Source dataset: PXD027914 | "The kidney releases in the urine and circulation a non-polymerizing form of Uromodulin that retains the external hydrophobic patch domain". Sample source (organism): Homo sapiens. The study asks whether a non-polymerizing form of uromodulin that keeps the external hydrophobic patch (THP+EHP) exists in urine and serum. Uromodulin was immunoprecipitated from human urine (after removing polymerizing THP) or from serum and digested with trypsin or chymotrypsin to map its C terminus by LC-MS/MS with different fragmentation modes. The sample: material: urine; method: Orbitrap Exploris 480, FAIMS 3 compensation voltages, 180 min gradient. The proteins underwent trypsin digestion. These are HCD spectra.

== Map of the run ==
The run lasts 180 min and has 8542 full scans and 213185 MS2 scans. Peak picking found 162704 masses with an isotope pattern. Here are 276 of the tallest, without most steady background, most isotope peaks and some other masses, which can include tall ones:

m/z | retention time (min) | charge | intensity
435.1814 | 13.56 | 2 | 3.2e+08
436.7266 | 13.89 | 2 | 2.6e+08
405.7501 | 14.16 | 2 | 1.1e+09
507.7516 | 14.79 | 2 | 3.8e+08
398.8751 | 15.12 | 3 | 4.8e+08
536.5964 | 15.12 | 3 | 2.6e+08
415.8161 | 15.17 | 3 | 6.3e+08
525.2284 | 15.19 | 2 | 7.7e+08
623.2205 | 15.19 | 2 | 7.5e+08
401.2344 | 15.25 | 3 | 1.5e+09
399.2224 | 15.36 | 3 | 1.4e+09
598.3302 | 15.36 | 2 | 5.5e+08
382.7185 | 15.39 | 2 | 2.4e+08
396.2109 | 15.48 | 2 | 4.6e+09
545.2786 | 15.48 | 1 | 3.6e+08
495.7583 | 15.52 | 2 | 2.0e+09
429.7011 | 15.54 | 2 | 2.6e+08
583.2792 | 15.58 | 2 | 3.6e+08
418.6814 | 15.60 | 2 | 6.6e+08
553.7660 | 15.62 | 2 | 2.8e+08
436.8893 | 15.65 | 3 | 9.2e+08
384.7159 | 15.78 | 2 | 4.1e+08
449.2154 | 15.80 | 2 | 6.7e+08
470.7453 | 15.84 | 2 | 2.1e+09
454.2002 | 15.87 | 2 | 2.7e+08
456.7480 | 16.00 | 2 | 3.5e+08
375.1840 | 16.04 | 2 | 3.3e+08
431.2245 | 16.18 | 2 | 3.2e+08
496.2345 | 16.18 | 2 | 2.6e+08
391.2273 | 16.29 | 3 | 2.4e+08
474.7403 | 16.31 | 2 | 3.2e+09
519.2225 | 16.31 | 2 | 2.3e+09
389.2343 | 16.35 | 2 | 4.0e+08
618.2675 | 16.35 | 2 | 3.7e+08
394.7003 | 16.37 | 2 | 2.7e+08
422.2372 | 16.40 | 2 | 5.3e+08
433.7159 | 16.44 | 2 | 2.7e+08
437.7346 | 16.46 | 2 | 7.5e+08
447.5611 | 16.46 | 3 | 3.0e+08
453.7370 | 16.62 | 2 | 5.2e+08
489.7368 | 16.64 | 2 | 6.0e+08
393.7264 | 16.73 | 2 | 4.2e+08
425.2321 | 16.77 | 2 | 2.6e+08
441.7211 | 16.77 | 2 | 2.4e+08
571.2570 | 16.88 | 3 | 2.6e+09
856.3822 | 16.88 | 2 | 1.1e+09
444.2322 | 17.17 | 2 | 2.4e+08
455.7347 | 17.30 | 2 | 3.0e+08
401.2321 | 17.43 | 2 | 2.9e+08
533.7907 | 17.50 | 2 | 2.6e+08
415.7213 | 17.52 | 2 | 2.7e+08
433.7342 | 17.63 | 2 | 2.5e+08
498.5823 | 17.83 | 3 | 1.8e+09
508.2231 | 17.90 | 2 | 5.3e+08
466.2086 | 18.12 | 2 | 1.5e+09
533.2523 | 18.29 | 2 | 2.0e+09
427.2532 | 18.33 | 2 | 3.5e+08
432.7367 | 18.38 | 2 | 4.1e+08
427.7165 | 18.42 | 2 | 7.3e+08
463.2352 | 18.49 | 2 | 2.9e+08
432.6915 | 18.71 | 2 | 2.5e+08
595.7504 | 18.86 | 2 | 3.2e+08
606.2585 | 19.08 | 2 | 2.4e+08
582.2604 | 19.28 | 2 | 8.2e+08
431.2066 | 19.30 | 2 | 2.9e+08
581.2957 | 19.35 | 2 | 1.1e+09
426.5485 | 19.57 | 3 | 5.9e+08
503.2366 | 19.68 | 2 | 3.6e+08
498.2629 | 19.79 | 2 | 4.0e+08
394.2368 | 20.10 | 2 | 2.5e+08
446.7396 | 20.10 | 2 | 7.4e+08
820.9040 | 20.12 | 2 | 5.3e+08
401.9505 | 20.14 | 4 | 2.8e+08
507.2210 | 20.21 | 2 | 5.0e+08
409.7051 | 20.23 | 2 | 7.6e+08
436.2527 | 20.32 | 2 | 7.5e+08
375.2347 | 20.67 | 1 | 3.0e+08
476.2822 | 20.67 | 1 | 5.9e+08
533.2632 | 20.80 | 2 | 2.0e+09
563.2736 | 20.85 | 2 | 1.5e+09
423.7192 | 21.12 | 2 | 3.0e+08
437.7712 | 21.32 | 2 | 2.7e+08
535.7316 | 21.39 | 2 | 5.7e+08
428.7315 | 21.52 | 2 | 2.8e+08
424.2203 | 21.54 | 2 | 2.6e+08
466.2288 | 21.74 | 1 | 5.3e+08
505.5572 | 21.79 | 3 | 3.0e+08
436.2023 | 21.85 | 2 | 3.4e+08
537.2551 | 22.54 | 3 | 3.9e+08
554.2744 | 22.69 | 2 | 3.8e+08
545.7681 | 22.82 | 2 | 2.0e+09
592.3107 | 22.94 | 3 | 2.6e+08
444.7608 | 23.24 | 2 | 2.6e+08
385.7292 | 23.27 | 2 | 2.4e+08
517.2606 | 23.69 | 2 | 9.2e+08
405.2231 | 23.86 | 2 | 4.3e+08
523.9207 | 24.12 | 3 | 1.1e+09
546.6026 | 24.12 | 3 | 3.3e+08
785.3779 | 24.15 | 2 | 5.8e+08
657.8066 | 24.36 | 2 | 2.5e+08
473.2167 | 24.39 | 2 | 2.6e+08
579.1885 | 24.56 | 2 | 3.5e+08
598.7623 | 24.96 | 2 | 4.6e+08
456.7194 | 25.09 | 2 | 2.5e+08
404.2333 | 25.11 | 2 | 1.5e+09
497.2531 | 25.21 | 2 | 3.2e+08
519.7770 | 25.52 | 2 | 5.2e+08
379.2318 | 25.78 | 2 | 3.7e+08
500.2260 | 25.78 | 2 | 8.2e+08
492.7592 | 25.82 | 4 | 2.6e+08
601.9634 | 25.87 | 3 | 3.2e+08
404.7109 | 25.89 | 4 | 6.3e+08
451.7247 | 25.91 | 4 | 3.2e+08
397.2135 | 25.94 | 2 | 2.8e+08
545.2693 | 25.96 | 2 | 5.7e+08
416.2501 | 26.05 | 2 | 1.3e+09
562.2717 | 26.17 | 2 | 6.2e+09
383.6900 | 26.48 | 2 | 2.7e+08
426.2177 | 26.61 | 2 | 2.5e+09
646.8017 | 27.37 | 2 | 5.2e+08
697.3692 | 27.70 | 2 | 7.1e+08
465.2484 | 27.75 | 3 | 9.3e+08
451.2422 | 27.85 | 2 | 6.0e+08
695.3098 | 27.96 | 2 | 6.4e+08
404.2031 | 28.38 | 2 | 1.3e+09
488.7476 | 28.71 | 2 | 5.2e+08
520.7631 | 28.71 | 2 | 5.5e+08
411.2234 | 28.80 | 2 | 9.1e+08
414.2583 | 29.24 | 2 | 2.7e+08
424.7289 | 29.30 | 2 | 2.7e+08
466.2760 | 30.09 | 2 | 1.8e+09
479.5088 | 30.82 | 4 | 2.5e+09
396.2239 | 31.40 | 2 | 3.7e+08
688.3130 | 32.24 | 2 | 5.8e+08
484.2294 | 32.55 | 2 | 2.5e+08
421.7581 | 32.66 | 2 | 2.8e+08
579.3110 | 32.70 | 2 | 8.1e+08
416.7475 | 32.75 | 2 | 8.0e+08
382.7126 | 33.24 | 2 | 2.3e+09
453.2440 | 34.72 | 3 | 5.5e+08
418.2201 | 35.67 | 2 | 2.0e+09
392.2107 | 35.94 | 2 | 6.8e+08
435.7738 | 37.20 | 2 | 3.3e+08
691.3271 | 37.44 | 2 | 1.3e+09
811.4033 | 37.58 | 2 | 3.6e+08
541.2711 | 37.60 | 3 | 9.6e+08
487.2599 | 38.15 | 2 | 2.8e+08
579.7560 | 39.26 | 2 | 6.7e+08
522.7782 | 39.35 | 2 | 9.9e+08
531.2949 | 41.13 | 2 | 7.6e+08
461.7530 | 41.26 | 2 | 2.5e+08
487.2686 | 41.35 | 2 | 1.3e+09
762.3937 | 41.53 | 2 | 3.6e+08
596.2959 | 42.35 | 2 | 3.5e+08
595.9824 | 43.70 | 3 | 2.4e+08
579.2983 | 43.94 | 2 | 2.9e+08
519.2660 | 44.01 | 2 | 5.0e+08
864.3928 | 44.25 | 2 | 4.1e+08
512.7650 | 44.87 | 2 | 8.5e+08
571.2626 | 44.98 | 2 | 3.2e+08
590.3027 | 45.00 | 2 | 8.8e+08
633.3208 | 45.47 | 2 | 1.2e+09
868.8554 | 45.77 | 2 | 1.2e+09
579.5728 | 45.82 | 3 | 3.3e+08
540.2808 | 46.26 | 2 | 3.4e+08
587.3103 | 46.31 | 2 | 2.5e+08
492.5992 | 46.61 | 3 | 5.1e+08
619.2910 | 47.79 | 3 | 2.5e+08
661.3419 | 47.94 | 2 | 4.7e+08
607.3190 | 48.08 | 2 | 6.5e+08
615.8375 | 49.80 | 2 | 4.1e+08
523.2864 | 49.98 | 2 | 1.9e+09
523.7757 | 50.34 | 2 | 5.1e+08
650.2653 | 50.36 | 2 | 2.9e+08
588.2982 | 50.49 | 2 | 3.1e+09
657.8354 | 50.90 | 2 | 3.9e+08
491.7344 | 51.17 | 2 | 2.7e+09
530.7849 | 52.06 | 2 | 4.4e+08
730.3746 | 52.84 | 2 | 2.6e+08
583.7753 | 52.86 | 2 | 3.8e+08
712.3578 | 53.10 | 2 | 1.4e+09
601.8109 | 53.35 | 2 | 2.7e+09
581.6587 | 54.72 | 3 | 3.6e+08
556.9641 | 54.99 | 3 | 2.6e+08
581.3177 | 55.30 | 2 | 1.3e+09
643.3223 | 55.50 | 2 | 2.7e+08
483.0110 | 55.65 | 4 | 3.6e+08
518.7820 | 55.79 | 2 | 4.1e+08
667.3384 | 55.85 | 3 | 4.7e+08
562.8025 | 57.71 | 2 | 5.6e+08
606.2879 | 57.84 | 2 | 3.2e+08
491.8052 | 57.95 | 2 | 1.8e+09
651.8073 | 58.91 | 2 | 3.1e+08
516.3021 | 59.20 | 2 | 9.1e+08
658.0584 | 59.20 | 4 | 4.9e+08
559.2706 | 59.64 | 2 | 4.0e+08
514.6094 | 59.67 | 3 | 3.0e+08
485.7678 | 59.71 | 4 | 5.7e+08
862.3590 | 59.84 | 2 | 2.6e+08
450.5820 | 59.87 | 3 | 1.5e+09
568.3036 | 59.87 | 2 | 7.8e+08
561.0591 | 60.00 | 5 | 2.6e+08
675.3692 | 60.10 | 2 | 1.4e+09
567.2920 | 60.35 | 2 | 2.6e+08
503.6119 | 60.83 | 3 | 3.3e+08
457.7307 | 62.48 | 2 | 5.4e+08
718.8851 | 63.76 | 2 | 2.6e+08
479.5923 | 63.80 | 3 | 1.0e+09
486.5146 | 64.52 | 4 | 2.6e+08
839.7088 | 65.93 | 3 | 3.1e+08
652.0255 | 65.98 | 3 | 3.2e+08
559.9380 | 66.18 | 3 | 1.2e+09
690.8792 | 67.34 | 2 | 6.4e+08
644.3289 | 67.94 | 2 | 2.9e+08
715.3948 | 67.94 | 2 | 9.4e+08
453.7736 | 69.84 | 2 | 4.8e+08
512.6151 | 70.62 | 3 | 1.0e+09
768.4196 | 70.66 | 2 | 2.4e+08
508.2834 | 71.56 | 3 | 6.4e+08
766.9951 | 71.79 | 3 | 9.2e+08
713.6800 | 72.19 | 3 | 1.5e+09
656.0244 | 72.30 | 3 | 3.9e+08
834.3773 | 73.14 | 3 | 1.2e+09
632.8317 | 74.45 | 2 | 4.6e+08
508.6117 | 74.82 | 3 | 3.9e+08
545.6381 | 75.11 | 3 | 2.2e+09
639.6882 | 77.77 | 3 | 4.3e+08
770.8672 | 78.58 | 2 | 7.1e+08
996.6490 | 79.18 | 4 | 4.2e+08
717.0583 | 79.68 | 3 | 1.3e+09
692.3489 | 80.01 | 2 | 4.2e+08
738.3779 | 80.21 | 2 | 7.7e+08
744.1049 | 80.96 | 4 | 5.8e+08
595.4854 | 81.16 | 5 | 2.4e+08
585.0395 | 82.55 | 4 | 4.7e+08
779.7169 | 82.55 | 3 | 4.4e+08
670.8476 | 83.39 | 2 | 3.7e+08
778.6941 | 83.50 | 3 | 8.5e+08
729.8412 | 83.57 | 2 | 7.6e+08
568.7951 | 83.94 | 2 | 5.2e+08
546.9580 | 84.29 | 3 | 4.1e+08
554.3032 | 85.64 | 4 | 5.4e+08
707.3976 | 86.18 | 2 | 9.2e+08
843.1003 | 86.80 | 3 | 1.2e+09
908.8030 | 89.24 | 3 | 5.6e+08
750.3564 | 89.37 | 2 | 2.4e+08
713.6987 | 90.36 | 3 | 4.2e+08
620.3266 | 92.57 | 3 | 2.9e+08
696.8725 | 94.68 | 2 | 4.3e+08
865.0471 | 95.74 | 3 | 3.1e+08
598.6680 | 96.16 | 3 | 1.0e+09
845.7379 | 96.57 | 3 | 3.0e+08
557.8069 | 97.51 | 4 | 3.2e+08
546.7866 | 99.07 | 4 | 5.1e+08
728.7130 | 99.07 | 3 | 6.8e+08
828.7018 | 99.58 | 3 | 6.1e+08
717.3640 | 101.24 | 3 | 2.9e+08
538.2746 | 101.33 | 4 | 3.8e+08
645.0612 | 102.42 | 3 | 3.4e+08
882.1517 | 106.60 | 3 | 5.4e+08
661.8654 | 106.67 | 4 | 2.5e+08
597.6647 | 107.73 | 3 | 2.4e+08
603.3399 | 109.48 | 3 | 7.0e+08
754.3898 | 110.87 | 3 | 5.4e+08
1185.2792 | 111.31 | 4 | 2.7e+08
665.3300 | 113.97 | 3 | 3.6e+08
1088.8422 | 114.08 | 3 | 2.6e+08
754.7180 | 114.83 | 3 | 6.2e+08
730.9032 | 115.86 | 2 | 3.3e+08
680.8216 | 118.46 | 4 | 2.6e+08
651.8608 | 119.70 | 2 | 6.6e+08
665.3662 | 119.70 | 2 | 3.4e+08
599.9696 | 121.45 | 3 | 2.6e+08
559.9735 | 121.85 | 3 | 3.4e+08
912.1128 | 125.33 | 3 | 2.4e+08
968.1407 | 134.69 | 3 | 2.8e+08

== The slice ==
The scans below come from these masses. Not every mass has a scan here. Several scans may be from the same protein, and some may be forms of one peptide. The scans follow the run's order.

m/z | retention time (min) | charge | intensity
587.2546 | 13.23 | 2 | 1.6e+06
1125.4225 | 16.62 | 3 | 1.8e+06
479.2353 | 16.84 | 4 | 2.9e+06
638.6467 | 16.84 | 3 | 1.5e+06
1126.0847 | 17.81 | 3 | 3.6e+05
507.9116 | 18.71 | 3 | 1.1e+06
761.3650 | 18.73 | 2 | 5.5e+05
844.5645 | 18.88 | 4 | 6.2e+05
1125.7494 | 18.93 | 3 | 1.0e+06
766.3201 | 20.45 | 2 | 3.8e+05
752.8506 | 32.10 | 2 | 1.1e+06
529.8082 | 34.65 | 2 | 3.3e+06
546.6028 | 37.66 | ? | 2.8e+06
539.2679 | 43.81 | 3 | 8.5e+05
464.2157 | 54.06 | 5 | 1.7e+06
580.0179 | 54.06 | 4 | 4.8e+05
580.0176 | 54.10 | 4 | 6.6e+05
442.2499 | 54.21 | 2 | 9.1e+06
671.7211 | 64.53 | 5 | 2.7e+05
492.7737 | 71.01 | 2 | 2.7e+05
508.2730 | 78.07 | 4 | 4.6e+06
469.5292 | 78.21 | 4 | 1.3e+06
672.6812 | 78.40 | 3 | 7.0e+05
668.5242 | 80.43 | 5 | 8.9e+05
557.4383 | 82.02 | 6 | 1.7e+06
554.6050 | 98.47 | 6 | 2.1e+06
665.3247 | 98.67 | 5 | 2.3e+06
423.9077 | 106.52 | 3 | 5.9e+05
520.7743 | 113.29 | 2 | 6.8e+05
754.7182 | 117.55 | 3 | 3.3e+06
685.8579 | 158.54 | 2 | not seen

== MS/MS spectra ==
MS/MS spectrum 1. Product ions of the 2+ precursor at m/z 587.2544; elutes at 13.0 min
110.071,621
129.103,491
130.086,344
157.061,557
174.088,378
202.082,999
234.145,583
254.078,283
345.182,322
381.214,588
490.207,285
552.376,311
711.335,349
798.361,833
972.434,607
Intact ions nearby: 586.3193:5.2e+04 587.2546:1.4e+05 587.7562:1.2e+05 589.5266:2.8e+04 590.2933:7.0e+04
First choice: SNSSSSNEFSK
Estimated probability: 99%
From: Filaggrin-2 (FLG2, Q5D862), a common contaminant
Assignments:
202.082: b2
798.361: y7
972.434: y9
381.214: y3
234.145: y2
129.103: y1-H2O
174.088: a2
711.335: y6
130.086: y1-NH3

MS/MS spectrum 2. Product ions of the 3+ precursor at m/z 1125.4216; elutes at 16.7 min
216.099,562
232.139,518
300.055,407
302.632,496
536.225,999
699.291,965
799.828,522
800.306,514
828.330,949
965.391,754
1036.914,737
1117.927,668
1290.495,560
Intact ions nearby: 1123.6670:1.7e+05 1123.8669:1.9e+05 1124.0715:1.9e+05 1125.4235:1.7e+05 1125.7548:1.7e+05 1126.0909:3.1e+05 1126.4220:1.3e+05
First choice: TGSSQSSC(cam)C(cam)GQYGSGGSQSC(cam)SNGQHEYGSC(cam)GR
Estimated probability: 60%
Also possible: another sequence or form - 40%
From: Filaggrin-2 (FLG2, Q5D862), a common contaminant, if the peptide is right
Assignments:
536.225: y5
699.291: y6
828.330: y7
965.391: y8
1117.927: y21^2+
216.099: internal SQ
1290.495: y24^2+
232.139: y2

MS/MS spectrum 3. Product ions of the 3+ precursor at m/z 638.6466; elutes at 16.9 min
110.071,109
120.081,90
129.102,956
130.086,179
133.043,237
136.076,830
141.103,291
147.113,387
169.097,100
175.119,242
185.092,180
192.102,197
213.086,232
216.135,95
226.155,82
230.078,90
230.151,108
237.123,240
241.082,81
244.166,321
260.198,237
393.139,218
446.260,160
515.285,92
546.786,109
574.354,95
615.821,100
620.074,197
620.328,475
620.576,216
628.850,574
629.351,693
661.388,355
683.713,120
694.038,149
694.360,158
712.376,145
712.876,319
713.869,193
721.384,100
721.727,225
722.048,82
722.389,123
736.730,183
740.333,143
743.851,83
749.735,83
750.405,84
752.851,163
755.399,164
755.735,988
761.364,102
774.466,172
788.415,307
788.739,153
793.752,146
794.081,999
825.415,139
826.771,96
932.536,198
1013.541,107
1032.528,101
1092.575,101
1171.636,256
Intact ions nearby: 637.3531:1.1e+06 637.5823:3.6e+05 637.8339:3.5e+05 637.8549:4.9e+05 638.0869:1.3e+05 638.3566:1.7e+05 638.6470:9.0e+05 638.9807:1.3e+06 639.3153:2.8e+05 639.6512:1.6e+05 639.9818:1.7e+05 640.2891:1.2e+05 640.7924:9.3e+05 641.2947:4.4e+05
First choice: YTKQDGEC(cam)GTLSKGELK
Estimated probability: 99%
From: Filaggrin-2 (FLG2, Q5D862), a common contaminant
Assignments:
129.102: y1-H2O
136.076: Y immonium
147.113: y1
661.388: y6
237.123: a2
133.043: C(cam) immonium
260.198: y2
932.536: y9
130.086: y1-NH3
774.466: y7
752.851: y14-NH3^2+
446.260: y4
825.415: y15^2+
546.786: y10^2+
761.364: y14^2+
1092.575: y10
574.354: y5

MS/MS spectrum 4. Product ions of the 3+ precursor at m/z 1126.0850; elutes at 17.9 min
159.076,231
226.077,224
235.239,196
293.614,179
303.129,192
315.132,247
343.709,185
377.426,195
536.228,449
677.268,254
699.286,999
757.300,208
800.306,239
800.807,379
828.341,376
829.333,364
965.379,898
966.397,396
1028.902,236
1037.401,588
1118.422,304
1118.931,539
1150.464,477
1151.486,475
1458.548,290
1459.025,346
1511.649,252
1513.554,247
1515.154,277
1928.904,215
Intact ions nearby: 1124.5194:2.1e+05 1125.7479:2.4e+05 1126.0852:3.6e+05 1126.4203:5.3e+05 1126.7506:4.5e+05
First choice: TGSSQSSC(cam)C(cam)GQYGSGGSQSC(cam)SN(deam)GQHEYGSC(cam)GR isolated at M+1
Estimated probability: 50%
Also possible: TGSSQSSC(cam)C(cam)GQYGSGGSQ(deam)SC(cam)SN(deam)GQHEYGSC(cam)GR - 25%; TGSSQSSC(cam)C(cam)GQYGSGGSQSC(cam)SN(deam)GQ(deam)HEYGSC(cam)GR - 5%; another sequence or form - 20%
From: Filaggrin-2 (FLG2, Q5D862), a common contaminant
Assignments (first sequence):
699.286: y6
965.379: y8
1118.931: y21^2+ isotope
1150.464: y10
536.228: y5
800.807: y14^2+ isotope
828.341: y7
1118.422: y21^2+
315.132: b4-H2O
1513.554: y28-NH3^2+
800.306: y14^2+
159.076: b2
303.129: internal SSQ

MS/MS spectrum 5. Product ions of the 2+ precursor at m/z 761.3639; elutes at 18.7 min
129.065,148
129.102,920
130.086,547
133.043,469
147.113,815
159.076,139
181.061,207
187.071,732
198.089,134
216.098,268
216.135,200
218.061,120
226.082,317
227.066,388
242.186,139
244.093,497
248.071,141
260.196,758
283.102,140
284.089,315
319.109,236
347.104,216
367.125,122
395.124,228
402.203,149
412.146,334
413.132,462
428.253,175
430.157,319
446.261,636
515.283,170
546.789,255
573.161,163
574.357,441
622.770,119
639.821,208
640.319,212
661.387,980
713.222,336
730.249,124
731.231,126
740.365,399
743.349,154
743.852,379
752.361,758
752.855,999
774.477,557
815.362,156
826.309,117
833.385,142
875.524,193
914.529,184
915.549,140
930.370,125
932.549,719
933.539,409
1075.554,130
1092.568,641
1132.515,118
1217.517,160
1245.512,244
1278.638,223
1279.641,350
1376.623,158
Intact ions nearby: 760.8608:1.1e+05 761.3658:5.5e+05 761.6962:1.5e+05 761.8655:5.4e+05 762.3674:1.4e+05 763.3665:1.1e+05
Compared with scan 3, this peptide measures about 392.20 Da lighter. Shared peaks include that scan's y2, y4, y5, y6, y7, y9, y10 and y10^2+.
First choice: QDGEC(cam)GTLSKGELK
Estimated probability: 99%
From: Filaggrin-2 (FLG2, Q5D862), a common contaminant
Assignments:
752.855: precursor-NH3^2+
661.387: y6
129.102: y1-H2O
147.113: y1
260.196: y2
752.361: precursor-H2O^2+
187.071: internal GE
932.549: y9
1092.568: y10
446.261: y4
774.477: y7
130.086: y1-NH3
244.093: b2
133.043: C(cam) immonium
413.132: b4-NH3
574.357: y5
227.066: b2-NH3
1279.641: y12 isotope
412.146: b4-H2O
430.157: b4
226.082: b2-H2O
284.089: b3-NH3
216.098: a2
546.789: y10^2+
1245.512: b12-NH3
319.109: internal C(cam)GT
1278.638: y12
347.104: internal GEC(cam)
640.319: y12^2+ isotope
639.821: y12^2+
216.135: internal SK
875.524: y8
914.529: y9-H2O
428.253: y4-H2O
573.161: b5-NH3
1376.623: y13-NH3
283.102: b3-H2O
242.186: y2-H2O
159.076: internal GT
1075.554: y10-NH3
731.231: b7-NH3
930.370: b9-H2O
730.249: b7-H2O
218.061: internal C(cam)G
622.770: b12-H2O^2+

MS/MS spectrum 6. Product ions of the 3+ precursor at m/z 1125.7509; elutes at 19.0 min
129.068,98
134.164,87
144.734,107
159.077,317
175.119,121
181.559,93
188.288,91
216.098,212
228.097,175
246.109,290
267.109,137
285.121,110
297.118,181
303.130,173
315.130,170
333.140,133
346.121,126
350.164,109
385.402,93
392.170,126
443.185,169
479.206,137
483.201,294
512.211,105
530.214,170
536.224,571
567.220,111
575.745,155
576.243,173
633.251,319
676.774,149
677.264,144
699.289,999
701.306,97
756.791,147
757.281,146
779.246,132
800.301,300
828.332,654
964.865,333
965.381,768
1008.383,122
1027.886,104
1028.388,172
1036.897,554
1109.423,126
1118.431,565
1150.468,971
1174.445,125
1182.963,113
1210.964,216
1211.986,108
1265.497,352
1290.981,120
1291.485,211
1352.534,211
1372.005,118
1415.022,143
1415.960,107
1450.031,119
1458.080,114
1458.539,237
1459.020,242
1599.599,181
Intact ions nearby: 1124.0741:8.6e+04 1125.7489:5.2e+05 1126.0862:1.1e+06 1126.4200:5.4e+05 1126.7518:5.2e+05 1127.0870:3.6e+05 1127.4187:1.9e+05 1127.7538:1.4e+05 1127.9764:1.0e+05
First choice: TGSSQSSC(cam)C(cam)GQYGSGGSQSC(cam)SN(deam)GQHEYGSC(cam)GR
Estimated probability: 99%
From: Filaggrin-2 (FLG2, Q5D862), a common contaminant
Assignments:
699.289: y6
1150.468: y10
965.381: y8
828.332: y7
536.224: y5
1118.431: y21^2+
1036.897: y20^2+
1265.497: y11
964.865: y18^2+
633.251: y11^2+
159.077: b2
800.301: y14^2+
483.201: y8^2+
246.109: b3
1210.964: y23^2+
216.098: internal SQ
1352.534: y12
1291.485: y24^2+ isotope
1599.599: y14
228.097: b3-H2O
576.243: y10^2+ isotope
303.130: internal SSQ
1028.388: y20-NH3^2+
315.130: b4-H2O
530.214: b6-H2O
443.185: b5-H2O
575.745: y10^2+
676.774: y12^2+
756.791: y13^2+
479.206: y4
267.109: internal HE
333.140: b4
346.121: internal C(cam)GQ
392.170: y3
1109.423: y21-H2O^2+
1008.383: y19^2+
175.119: y1
1290.981: y24^2+
567.220: y10-NH3^2+
285.121: internal SSQ-H2O
1027.886: y20-H2O^2+

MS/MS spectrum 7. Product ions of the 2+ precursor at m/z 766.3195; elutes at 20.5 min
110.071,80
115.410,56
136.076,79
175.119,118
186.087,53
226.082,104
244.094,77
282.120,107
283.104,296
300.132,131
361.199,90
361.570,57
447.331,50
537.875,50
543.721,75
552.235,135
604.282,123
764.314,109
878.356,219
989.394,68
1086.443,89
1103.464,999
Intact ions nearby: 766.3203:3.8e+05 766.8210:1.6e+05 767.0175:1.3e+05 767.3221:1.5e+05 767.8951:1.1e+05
First choice: ENGQPQNC(cam)GGQ(deam)WR
Estimated probability: 95%
From: Filaggrin-2 (FLG2, Q5D862), a common contaminant
Assignments:
1103.464: y9
283.104: b3-H2O
878.356: y7
552.235: y9^2+
300.132: internal NGQ
604.282: y5
175.119: y1
764.314: y6
226.082: b2-H2O
361.199: y2
1086.443: y9-NH3
244.094: b2
543.721: y9-NH3^2+
989.394: y8-NH3
186.087: internal GQ

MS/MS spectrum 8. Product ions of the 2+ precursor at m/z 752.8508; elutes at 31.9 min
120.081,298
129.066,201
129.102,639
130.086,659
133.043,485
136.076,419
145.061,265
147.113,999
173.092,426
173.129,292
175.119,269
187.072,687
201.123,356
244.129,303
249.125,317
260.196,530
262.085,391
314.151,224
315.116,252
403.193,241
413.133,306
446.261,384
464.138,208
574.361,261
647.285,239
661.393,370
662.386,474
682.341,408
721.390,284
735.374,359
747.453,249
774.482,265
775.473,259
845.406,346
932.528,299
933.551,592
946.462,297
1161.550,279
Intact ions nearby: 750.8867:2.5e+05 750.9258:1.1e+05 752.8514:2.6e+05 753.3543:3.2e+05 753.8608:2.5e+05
Against scan 5, the neutral mass is about 17.03 Da lighter. Shared peaks include that scan's y1, y2, y4, y5, y6, y7 and y9. Shifted by that mass: that scan's b4 to 413.133.
First choice: (pyro)-QDGEC(cam)GTLSKGELK
Estimated probability: 99%
From: Filaggrin-2 (FLG2, Q5D862), a common contaminant
Assignments:
147.113: y1
130.086: y1-NH3
129.102: y1-H2O
260.196: y2
133.043: C(cam) immonium
446.261: y4
661.393: y6
413.133: b4
932.528: y9
774.482: y7
574.361: y5

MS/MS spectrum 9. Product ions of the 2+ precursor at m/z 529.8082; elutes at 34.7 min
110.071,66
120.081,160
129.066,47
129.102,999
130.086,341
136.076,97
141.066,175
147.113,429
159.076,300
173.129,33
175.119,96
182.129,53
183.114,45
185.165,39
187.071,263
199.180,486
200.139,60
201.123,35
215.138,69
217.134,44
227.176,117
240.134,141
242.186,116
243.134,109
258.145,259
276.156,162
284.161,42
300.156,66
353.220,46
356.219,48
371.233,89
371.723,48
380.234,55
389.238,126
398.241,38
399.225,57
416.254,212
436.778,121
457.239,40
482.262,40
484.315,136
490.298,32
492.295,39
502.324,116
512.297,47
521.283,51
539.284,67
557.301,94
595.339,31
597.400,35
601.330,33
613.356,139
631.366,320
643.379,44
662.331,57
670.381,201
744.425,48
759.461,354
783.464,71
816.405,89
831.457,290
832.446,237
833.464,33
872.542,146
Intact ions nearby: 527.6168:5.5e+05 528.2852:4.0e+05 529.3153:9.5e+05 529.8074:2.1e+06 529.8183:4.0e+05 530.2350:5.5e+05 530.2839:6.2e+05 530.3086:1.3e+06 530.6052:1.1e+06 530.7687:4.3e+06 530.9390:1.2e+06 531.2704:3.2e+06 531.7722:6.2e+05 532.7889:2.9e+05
First choice: GELKELLEK
Estimated probability: 99%
From: Filaggrin-2 (FLG2, Q5D862), a common contaminant
Assignments:
129.102: y1-H2O
199.180: internal LL-CO
147.113: y1
759.461: y6
130.086: y1-NH3
631.366: y5
159.076: a2
187.071: b2
258.145: y2-H2O
670.381: b6
276.156: y2
872.542: y7
613.356: y5-H2O
484.315: y4-H2O
389.238: y3
436.778: y7^2+
227.176: internal LL
502.324: y4
242.186: internal LK
243.134: internal EL
371.233: y3-H2O
783.464: b7
215.138: internal EL-CO
539.284: b5-H2O
300.156: b3
380.234: y6^2+
371.723: y6-NH3^2+
356.219: internal ELL
492.295: y8-H2O^2+

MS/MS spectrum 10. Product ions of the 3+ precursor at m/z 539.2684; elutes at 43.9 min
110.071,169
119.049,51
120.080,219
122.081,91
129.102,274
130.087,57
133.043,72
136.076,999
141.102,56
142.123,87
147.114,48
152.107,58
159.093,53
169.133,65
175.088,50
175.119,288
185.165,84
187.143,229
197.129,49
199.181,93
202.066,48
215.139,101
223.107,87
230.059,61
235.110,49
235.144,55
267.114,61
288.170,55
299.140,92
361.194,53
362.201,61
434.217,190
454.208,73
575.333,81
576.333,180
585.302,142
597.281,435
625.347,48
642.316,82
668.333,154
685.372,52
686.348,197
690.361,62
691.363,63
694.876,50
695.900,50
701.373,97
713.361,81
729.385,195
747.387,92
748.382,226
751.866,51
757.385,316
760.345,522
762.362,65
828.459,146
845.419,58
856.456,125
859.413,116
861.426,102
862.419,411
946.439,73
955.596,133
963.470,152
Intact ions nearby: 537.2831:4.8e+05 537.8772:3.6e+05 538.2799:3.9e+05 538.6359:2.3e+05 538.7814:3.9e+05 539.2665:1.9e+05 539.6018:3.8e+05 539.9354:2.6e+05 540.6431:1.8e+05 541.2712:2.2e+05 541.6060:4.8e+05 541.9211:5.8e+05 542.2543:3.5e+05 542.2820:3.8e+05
First choice: LRAEDTAVYYC(cam)VR
Estimated probability: 99%
From: Probable non-functional immunoglobulin heavy variable 3-35 (IGHV3-35, A0A0C4DH35)
Assignments:
136.076: Y immonium
760.345: y5
597.281: y4
757.385: b7
175.119: y1
686.348: b6
729.385: a7
434.217: y3
668.333: b6-H2O
828.459: a8
585.302: b5
856.456: b8
859.413: y6
299.140: y4^2+
133.043: C(cam) immonium
751.866: y12^2+

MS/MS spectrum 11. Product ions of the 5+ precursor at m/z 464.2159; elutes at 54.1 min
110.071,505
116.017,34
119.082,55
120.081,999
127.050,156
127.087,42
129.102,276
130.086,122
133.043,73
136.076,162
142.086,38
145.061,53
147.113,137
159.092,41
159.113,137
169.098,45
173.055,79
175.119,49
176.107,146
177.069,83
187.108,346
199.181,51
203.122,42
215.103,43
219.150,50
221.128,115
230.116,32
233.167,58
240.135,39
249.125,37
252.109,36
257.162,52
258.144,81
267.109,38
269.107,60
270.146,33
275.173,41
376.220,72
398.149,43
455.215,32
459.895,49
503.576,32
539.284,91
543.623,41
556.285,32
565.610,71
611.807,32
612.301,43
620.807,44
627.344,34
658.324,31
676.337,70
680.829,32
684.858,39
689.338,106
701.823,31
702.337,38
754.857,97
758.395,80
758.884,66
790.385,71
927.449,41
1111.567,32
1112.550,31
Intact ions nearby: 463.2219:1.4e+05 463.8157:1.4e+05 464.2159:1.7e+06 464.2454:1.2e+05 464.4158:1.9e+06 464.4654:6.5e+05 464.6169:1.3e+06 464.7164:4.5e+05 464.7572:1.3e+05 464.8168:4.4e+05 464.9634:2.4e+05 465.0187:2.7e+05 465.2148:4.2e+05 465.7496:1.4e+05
First choice: DVFTC(cam)SVMHEALHNHYTQK
Estimated probability: 99%
Assignments:
120.081: F immonium
110.071: H immonium
187.108: a2
129.102: y1-H2O
136.076: Y immonium
147.113: y1
130.086: y1-NH3
221.128: internal FT-CO
689.338: y11^2+
754.857: y12^2+
539.284: y4
258.144: y2-NH3
133.043: C(cam) immonium
376.220: y3
565.610: y14^3+
790.385: y6
676.337: y5
269.107: internal MH
257.162: y2-H2O
459.895: y11^3+
620.807: y10^2+
215.103: b2
612.301: y10-NH3^2+
398.149: internal MHE
275.173: y2
927.449: y7
267.109: internal HE
249.125: internal FT
252.109: internal HN
270.146: y4^2+
455.215: y7-H2O^2+
230.116: internal TQ
1111.567: y9
503.576: y12^3+
680.829: y11-NH3^2+
611.807: y10-H2O^2+
556.285: y9^2+

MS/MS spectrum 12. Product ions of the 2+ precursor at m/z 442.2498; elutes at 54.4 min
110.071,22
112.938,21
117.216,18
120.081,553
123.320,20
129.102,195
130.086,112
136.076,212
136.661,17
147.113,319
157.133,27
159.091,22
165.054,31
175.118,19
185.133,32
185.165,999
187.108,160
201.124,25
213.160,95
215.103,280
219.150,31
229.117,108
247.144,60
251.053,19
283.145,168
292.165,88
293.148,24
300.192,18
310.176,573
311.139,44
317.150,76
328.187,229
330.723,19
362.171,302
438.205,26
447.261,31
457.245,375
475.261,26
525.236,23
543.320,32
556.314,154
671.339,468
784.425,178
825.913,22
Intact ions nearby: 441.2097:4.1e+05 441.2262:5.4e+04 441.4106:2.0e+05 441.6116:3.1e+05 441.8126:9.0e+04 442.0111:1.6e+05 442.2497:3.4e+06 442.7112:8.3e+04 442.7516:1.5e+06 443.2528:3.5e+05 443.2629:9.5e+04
First choice: VIDVFYK
Estimated probability: 99%
From: Filaggrin-2 (FLG2, Q5D862), a common contaminant
Assignments:
185.165: a2
310.176: y2
120.081: F immonium
671.339: y5
457.245: y3
147.113: y1
362.171: internal DVF
215.103: internal DV
328.187: b3
136.076: Y immonium
129.102: y1-H2O
784.425: y6
283.145: internal FY-CO
187.108: internal DV-CO
556.314: y4
130.086: y1-NH3
229.117: internal ID
213.160: b2
292.165: y2-H2O
247.144: internal VF
311.139: internal FY
219.150: internal VF-CO
201.124: internal ID-CO
293.148: y2-NH3
525.236: internal DVFY
300.192: a3

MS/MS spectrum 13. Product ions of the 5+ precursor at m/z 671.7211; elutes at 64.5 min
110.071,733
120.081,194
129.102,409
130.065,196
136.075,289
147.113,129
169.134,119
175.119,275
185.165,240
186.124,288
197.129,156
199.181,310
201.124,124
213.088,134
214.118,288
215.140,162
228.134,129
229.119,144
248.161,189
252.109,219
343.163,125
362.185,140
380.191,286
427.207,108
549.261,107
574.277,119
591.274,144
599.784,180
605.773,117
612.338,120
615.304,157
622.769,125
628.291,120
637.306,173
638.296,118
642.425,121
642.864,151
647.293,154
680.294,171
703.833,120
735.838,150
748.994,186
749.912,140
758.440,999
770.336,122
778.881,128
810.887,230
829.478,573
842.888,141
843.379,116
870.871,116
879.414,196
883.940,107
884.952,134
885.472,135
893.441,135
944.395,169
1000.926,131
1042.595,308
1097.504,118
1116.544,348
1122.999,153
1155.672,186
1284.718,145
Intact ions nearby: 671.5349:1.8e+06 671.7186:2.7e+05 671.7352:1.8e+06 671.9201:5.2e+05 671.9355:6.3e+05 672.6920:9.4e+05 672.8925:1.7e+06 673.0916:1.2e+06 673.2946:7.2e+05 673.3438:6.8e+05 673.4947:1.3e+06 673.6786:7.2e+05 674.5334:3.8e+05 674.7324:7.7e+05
First choice: ELHPVLKNPDDPDTVDVIM(ox)HM(ox)LDRDHDR
Estimated probability: 90%
From: Filaggrin-2 (FLG2, Q5D862), a common contaminant
Assignments:
110.071: H immonium
380.191: b3
175.119: y1
810.887: y13-CH4SO^2+
215.140: a2
735.838: y11^2+
842.888: y13^2+
362.185: b3-H2O
893.441: b16^2+
703.833: y11-CH4SO^2+
1097.504: y18-H2O^2+
605.773: y9^2+
427.207: y3

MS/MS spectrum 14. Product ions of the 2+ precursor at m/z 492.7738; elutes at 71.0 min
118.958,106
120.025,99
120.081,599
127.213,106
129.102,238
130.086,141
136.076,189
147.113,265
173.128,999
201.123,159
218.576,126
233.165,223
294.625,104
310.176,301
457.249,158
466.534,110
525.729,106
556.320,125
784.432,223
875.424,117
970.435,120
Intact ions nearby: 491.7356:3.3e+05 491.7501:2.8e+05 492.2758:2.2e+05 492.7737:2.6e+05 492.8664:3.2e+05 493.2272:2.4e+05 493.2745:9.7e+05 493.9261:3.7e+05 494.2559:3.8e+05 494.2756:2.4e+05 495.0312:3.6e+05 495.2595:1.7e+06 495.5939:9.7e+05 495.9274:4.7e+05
Compared with scan 12, this peptide measures about 101.05 Da heavier. Shared peaks include scan 12's y1, y2, y3, y4 and y6.
First choice: TVIDVFYK
Estimated probability: 99%
From: Filaggrin-2 (FLG2, Q5D862), a common contaminant
Assignments:
173.128: a2
120.081: F immonium
310.176: y2
147.113: y1
129.102: y1-H2O
784.432: y6
136.076: Y immonium
201.123: b2
457.249: y3
130.086: y1-NH3
556.320: y4

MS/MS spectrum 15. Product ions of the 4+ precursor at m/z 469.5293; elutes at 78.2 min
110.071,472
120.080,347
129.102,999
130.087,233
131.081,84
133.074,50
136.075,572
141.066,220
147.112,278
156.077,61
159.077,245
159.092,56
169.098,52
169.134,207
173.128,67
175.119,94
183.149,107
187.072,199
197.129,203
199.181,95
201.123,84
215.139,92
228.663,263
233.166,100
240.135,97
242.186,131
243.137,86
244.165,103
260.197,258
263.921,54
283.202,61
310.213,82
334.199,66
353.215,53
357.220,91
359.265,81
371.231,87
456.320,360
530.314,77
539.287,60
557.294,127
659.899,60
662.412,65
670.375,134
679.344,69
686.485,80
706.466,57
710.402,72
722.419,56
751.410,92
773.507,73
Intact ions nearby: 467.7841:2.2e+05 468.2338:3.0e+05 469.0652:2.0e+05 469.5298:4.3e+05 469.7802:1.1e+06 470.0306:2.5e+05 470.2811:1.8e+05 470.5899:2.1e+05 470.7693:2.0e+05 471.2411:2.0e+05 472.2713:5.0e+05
Compared with scan 9, this peptide measures about 816.49 Da heavier. Shared peaks include that scan's b2, b6 and y1.
First choice: GELKELLEKELHPVLK
Estimated probability: 99%
From: Filaggrin-2 (FLG2, Q5D862), a common contaminant
Assignments:
129.102: y1-H2O
110.071: H immonium
456.320: y4
147.112: y1
228.663: y4^2+
260.197: y2
159.077: a2
130.087: y1-NH3
187.072: b2
670.375: b6
242.186: y2-H2O
557.294: b5
371.231: internal ELK
310.213: internal PVL
359.265: y3
710.402: b12^2+
539.287: b5-H2O
659.899: y11^2+
706.466: y6

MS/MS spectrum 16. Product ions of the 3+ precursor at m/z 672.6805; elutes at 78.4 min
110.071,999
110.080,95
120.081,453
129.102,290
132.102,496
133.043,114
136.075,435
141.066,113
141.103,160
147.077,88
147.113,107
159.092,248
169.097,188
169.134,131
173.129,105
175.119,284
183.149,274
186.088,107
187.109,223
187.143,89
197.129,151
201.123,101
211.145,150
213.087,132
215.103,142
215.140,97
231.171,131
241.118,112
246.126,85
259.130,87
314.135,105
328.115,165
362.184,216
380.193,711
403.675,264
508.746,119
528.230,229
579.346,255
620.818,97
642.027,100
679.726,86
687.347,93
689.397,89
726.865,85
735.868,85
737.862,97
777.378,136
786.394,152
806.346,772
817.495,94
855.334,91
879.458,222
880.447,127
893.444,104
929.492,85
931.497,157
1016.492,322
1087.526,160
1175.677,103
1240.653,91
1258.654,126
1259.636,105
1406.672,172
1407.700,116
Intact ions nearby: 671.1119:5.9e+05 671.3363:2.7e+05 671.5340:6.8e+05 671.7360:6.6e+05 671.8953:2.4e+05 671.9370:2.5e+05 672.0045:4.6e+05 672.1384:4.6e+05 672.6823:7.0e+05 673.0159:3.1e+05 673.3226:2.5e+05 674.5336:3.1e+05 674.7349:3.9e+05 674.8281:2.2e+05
First choice: ELHPVLKNPDDPDTVDVI
Estimated probability: 90%
From: Filaggrin-2 (FLG2, Q5D862), a common contaminant
Assignments:
110.071: H immonium
380.193: b3
132.102: y1
528.230: internal PDTVD
362.184: b3-H2O
328.115: internal PDD
786.394: b14^2+
777.378: b14-H2O^2+
231.171: y2
1258.654: b11
314.135: internal PDT
893.444: b16^2+
215.140: a2
620.818: b11-H2O^2+
817.495: b7
1240.653: b11-H2O
689.397: b6
726.865: b13-H2O^2+
735.868: b13^2+

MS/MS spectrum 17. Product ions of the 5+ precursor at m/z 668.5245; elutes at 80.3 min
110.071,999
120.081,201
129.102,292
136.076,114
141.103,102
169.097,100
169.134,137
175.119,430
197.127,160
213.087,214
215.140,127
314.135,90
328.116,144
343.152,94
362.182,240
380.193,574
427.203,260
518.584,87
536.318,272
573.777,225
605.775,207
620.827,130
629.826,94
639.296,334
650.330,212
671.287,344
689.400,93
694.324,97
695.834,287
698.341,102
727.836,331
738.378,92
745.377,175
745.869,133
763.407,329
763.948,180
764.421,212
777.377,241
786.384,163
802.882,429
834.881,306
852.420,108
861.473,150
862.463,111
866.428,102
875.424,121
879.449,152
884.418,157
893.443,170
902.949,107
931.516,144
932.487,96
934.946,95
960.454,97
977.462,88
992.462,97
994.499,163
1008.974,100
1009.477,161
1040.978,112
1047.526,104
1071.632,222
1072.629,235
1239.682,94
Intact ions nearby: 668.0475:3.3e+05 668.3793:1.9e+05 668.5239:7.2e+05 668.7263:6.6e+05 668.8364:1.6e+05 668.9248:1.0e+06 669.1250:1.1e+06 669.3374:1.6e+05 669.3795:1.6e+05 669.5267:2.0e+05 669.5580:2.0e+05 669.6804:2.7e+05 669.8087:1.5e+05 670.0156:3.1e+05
Compared with scan 13, this peptide measures about 15.98 Da lighter. Recurring here: that scan's b3, b16^2+, y1, y3 and y9^2+. Shifted by that mass, divided by the ion's charge: scan 13's y11^2+ to 727.836, y13^2+ to 834.881.
First choice: ELHPVLKNPDDPDTVDVIMHM(ox)LDRDHDR
Estimated probability: 90%
Also possible: ELHPVLKNPDDPDTVDVIM(ox)HMLDRDHDR - 5%
Localization is not certain.
From: Filaggrin-2 (FLG2, Q5D862), a common contaminant
Assignments (first sequence):
110.071: H immonium
380.193: b3
175.119: y1
802.882: y13-CH4SO^2+
671.287: y10^2+
639.296: y10-CH4SO^2+
727.836: y11^2+
834.881: y13^2+
695.834: y11-CH4SO^2+
427.203: y3
777.377: y12^2+
362.182: b3-H2O
573.777: y9-CH4SO^2+
213.087: internal PD
605.775: y9^2+
893.443: b16^2+
786.384: b14^2+
1009.477: y8-CH4SO
197.127: internal PV
884.418: y14^2+
328.116: internal PDD
169.134: internal PV-CO
620.827: b11-H2O^2+
215.140: a2
875.424: y14-H2O^2+
1040.978: y17^2+
852.420: y14-CH4SO^2+
698.341: y5
694.324: y17^3+
992.462: y16^2+
960.454: y16-CH4SO^2+
934.946: y15^2+
629.826: b11^2+
689.400: b6
314.135: internal PDT
518.584: y12^3+

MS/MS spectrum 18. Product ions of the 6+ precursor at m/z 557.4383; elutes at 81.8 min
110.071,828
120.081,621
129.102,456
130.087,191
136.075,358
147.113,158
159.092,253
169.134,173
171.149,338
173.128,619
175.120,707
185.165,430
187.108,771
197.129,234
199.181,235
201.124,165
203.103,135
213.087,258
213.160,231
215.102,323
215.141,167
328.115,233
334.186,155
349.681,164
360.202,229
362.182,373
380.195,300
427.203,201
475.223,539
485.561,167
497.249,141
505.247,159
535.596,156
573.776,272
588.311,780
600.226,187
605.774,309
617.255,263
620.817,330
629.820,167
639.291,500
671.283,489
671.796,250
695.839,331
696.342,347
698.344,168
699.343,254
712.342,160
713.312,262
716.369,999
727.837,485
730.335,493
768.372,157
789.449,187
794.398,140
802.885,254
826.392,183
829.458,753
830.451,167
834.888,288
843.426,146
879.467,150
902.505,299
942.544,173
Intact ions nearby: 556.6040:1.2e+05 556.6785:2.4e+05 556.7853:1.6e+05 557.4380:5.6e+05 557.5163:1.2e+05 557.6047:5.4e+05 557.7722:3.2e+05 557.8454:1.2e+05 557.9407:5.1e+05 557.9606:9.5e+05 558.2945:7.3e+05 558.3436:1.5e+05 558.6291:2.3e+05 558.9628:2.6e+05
First choice: ELHPVLKNPDDPDTVDVIMHM(ox)LDRDHDR isolated at M+1
Estimated probability: 80%
Also possible: ELHPVLKNPDDPDTVDVIM(ox)HMLDRDHDR isolated at M+1 - 5%
Localization is not certain.
From: Filaggrin-2 (FLG2, Q5D862), a common contaminant
Assignments (first sequence):
110.071: H immonium
175.120: y1
727.837: y11^2+
362.182: b3-H2O
696.342: y11-CH4SO^2+ isotope
695.839: y11-CH4SO^2+
620.817: b11-H2O^2+
605.774: y9^2+
380.195: b3
834.888: y13^2+
573.776: y9-CH4SO^2+
699.343: y5 isotope
802.885: y13-CH4SO^2+
328.115: internal PDD
427.203: y3
698.344: y5
215.141: a2
485.561: y11^3+
629.820: b11^2+
768.372: y12-H2O^2+
334.186: internal HPV

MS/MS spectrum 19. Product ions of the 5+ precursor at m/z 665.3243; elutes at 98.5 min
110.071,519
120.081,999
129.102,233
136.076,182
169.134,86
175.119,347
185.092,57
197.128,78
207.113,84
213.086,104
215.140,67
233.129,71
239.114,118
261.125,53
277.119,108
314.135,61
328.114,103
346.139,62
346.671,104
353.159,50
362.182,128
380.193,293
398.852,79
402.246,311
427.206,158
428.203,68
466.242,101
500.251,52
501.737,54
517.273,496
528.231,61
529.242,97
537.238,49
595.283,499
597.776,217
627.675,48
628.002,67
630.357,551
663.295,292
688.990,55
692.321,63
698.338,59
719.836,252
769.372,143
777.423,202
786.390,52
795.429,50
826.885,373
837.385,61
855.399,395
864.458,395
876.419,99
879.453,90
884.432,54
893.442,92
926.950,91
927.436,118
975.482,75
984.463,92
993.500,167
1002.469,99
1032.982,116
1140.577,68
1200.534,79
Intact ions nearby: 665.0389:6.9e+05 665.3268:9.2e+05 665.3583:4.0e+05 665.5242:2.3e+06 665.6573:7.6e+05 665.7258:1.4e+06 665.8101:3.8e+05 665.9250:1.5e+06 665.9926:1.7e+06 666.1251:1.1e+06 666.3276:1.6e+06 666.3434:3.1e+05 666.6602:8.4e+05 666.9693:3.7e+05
Compared with scan 17, the neutral mass is about 16.00 Da lighter. The peaks in common include scan 17's b3, b14^2+, b16^2+, y1, y3 and y5. Moved by the same mass, divided by the ion's charge: that scan's y9^2+ to 597.776, y10^2+ to 663.295, y11^2+ to 719.836, y12^2+ to 769.372, y13^2+ to 826.885.
First choice: ELHPVLKNPDDPDTVDVIMHMLDRDHDR
Estimated probability: 99%
From: Filaggrin-2 (FLG2, Q5D862), a common contaminant
Assignments:
110.071: H immonium
826.885: y13^2+
175.119: y1
380.193: b3
663.295: y10^2+
719.836: y11^2+
597.776: y9^2+
427.206: y3
769.372: y12^2+
362.182: b3-H2O
1032.982: y17^2+
328.114: internal PDD
876.419: y14^2+
529.242: y8^2+
893.442: b16^2+
984.463: y16^2+
926.950: y15^2+
398.852: y9^3+
215.140: a2
314.135: internal PDT
528.231: internal PDTVD
698.338: y5
688.990: y17^3+
884.432: b16-H2O^2+
786.390: b14^2+

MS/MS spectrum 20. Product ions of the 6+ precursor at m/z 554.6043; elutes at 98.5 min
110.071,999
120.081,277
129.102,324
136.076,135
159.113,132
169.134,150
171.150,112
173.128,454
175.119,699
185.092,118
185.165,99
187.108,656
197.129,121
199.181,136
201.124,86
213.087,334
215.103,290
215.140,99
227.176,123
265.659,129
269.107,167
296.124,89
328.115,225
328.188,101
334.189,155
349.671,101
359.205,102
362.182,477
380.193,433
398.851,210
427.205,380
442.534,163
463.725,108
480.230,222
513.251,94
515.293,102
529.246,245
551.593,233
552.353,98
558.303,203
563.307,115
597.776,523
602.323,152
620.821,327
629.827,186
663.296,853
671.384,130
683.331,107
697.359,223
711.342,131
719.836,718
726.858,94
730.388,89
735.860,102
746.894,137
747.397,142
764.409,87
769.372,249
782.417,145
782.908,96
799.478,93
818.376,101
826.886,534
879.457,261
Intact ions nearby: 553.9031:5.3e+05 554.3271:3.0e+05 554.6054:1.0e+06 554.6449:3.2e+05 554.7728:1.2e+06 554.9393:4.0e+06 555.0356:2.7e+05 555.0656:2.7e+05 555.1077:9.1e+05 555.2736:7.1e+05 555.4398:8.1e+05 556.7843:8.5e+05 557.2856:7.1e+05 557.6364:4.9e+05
The same neutral mass as scan 19, in a different charge state and at about the same time. The peaks in common include that scan's y3, y8^2+, y9^2+, y9^3+, y10^2+, y11^2+, y12^2+ and y13^2+.
First choice: ELHPVLKNPDDPDTVDVIMHMLDRDHDR
Estimated probability: 90%
From: Filaggrin-2 (FLG2, Q5D862), a common contaminant
Assignments:
110.071: H immonium
663.296: y10^2+
719.836: y11^2+
175.119: y1
187.108: internal VD-CO
826.886: y13^2+
597.776: y9^2+
362.182: b3-H2O
173.128: internal TV-CO
380.193: b3
427.205: y3
213.087: internal PD
620.821: b11-H2O^2+
215.103: internal VD
769.372: y12^2+
529.246: y8^2+
551.593: y13^3+
328.115: internal PDD
480.230: y11^3+
398.851: y9^3+
558.303: b5-H2O
629.827: b11^2+
269.107: internal MH
442.534: y10^3+
334.189: internal HPV
169.134: internal PV-CO
671.384: b6-H2O
197.129: internal PV
185.092: internal PD-CO
563.307: b10-H2O^2+
463.725: y7^2+
735.860: b13^2+
349.671: y5^2+
328.188: internal DVI
818.376: y13-NH3^2+
215.140: a2
552.353: internal PVLKN
726.858: b13-H2O^2+
513.251: y12^3+
799.478: b7-H2O
201.124: internal TV

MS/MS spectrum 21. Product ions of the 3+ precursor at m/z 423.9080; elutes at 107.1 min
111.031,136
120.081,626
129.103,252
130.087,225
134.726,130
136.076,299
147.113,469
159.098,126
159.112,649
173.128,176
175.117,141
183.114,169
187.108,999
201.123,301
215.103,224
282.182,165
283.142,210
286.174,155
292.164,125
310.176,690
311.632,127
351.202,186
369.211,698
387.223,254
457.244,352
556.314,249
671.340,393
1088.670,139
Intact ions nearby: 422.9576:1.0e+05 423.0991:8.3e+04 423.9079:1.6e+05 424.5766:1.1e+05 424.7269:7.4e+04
Against scan 14, the neutral mass is about 285.17 Da heavier. Recurring here: that scan's y1, y2, y3 and y4.
First choice: SVVTVIDVFYK
Estimated probability: 99%
From: Filaggrin-2 (FLG2, Q5D862), a common contaminant
Assignments:
187.108: b2
369.211: b4-H2O
310.176: y2
159.112: a2
120.081: F immonium
147.113: y1
671.340: y5
457.244: y3
201.123: internal VT
136.076: Y immonium
387.223: b4
129.103: y1-H2O
556.314: y4
130.087: y1-NH3
215.103: internal DV
173.128: internal VT-CO
183.114: internal VT-H2O
286.174: b3
292.164: y2-H2O

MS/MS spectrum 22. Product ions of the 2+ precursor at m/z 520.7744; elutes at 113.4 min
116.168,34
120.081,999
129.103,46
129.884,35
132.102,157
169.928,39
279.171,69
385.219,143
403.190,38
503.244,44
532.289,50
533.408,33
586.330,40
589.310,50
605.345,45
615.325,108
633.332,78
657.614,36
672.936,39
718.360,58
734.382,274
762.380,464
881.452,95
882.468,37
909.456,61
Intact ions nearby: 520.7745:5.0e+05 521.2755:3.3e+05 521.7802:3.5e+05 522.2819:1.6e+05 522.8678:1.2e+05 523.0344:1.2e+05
First choice: RLDFTEFL
Estimated probability: 99%
From: Filaggrin-2 (FLG2, Q5D862), a common contaminant
Assignments:
120.081: F immonium
762.380: b6
734.382: a6
132.102: y1
385.219: b3
615.325: b5-H2O
881.452: a7
633.332: b5
279.171: y2
909.456: b7
532.289: b4
605.345: a5

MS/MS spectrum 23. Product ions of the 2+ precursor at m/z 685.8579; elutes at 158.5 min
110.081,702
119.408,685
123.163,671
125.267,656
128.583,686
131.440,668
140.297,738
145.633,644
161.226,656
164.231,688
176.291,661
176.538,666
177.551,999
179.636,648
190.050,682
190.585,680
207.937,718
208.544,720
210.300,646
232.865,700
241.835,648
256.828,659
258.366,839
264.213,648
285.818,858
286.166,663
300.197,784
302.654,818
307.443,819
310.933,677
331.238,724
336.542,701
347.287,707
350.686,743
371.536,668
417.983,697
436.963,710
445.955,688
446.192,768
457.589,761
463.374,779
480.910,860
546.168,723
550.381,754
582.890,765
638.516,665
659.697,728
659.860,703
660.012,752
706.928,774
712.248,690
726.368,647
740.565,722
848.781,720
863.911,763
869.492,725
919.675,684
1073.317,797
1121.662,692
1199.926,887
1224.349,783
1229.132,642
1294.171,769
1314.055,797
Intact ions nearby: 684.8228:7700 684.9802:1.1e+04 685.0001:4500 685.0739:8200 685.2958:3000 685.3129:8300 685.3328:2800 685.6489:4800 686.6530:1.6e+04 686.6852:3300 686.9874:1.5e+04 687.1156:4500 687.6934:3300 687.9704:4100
First choice: none found

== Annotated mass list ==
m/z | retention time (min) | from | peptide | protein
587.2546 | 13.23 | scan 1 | SNSSSSNEFSK | FLG2, a contaminant
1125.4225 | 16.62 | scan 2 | TGSSQSSC(cam)C(cam)GQYGSGGSQSC(cam)SNGQHEYGSC(cam)GR (uncertain) | FLG2, a contaminant, if the peptide is right
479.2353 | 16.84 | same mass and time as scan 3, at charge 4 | YTKQDGEC(cam)GTLSKGELK | FLG2, a contaminant
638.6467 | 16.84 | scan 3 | YTKQDGEC(cam)GTLSKGELK | FLG2, a contaminant
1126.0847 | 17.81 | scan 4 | TGSSQSSC(cam)C(cam)GQYGSGGSQSC(cam)SN(deam)GQHEYGSC(cam)GR isolated at M+1 (modification uncertain) | FLG2, a contaminant
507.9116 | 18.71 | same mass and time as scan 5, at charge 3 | QDGEC(cam)GTLSKGELK | FLG2, a contaminant
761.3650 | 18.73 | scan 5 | QDGEC(cam)GTLSKGELK | FLG2, a contaminant
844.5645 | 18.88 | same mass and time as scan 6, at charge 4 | TGSSQSSC(cam)C(cam)GQYGSGGSQSC(cam)SN(deam)GQHEYGSC(cam)GR | FLG2, a contaminant
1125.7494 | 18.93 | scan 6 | TGSSQSSC(cam)C(cam)GQYGSGGSQSC(cam)SN(deam)GQHEYGSC(cam)GR | FLG2, a contaminant
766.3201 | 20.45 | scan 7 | ENGQPQNC(cam)GGQ(deam)WR | FLG2, a contaminant
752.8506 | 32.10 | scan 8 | (pyro)-QDGEC(cam)GTLSKGELK | FLG2, a contaminant
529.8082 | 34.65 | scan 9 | GELKELLEK | FLG2, a contaminant
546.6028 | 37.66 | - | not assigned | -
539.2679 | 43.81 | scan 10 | LRAEDTAVYYC(cam)VR | IGHV3-35
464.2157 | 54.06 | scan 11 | DVFTC(cam)SVMHEALHNHYTQK | -
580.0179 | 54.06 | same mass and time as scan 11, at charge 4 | DVFTC(cam)SVMHEALHNHYTQK | -
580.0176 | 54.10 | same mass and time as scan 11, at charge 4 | DVFTC(cam)SVMHEALHNHYTQK | -
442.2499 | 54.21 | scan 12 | VIDVFYK | FLG2, a contaminant
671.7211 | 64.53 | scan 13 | ELHPVLKNPDDPDTVDVIM(ox)HM(ox)LDRDHDR | FLG2, a contaminant
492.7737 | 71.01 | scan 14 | TVIDVFYK | FLG2, a contaminant
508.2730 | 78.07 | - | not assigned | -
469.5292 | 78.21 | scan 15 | GELKELLEKELHPVLK | FLG2, a contaminant
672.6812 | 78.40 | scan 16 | ELHPVLKNPDDPDTVDVI | FLG2, a contaminant
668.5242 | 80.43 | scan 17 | ELHPVLKNPDDPDTVDVIMHM(ox)LDRDHDR (site uncertain) | FLG2, a contaminant
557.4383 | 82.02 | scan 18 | ELHPVLKNPDDPDTVDVIMHM(ox)LDRDHDR isolated at M+1 (site uncertain) | FLG2, a contaminant
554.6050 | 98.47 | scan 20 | ELHPVLKNPDDPDTVDVIMHMLDRDHDR | FLG2, a contaminant
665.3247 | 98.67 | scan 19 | ELHPVLKNPDDPDTVDVIMHMLDRDHDR | FLG2, a contaminant
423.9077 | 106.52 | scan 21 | SVVTVIDVFYK | FLG2, a contaminant
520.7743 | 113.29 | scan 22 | RLDFTEFL | FLG2, a contaminant
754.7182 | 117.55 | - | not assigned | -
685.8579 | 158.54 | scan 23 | not assigned | -

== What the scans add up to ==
- Scans 1, 3, 4, 5, 6, 7, 8, 9, 12, 13, 14, 15, 16, 17, 18, 19, 20, 21 and 22: 13 peptides of Filaggrin-2 (FLG2, Q5D862), a common contaminant. These scans cover residues 7-75, 359-403 and 405-415 of its 2391 residues. Scan 2 may belong here too.